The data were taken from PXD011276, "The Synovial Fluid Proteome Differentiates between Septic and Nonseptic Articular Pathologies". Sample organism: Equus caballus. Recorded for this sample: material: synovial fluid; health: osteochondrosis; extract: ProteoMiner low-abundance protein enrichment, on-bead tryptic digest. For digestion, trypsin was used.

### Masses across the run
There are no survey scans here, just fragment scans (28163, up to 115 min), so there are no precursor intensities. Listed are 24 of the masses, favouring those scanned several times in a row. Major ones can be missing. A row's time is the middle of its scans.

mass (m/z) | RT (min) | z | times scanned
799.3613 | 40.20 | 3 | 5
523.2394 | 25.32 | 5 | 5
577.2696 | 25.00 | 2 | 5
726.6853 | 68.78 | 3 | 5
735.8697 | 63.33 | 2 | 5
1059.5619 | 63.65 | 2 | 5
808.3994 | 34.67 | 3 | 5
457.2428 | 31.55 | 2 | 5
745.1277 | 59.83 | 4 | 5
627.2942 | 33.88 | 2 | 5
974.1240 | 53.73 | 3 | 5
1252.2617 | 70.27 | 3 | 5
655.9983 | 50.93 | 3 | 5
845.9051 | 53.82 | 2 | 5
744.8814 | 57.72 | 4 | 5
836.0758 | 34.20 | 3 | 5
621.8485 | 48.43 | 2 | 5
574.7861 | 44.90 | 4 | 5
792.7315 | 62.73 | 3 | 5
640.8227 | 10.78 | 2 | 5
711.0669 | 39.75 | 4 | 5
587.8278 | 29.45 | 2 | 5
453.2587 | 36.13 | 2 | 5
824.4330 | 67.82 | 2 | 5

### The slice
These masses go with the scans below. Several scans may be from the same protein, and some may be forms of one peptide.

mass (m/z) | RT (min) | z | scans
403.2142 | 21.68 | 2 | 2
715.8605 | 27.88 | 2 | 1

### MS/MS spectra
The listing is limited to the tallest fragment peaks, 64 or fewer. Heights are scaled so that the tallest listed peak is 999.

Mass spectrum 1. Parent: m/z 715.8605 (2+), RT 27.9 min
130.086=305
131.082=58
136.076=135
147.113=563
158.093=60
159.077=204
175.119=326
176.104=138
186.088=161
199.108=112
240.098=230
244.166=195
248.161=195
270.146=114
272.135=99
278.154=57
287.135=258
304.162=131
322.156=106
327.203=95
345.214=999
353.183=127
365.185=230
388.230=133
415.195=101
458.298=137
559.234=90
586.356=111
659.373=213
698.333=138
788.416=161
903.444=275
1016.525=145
Peak labels:
| m/z | ion |
|---|---|
| 147.11 | y1 +K |
| 248.16 | y2 +T |
| 345.21 | y3 +P |
| 458.30 | y4 +L |
| 586.36 | y5 +Q |
| 788.42 | y7 +SD |
| 903.44 | y8 +D |
| 1016.53 | y9 +L |
| 159.08 | b2 +TG |
| 287.14 | b3 +Q |
| 415.20 | b4 +Q |
| 130.09 | y1-NH3 |
| 327.20 | y3-H2O |
| 131.08 | a2 |
| 158.09 | int GQ-CO |
| 186.09 | int GQ |
| 199.11 | int PT |
Top hit: TGQQLDSDQLPTK
Confidence: 0.99
Source protein: ABI family member 3 binding protein (ABI3BP, A0A3Q2KRV3)

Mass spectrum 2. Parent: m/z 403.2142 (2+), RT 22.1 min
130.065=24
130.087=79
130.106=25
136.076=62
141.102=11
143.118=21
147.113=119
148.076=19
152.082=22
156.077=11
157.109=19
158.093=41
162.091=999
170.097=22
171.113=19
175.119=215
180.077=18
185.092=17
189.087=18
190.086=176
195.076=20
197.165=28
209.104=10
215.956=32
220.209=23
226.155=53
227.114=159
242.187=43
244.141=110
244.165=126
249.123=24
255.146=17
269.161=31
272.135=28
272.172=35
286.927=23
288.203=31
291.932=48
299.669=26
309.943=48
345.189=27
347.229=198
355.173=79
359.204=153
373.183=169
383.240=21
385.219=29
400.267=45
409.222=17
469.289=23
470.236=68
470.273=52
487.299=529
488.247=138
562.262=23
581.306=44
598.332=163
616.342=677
Peak labels: none made
Top hit: no reliable match

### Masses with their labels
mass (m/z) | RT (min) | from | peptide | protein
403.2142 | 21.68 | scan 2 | no label | -
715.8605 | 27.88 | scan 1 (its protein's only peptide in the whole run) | TGQQLDSDQLPTK | ABI3BP (rests on one peptide)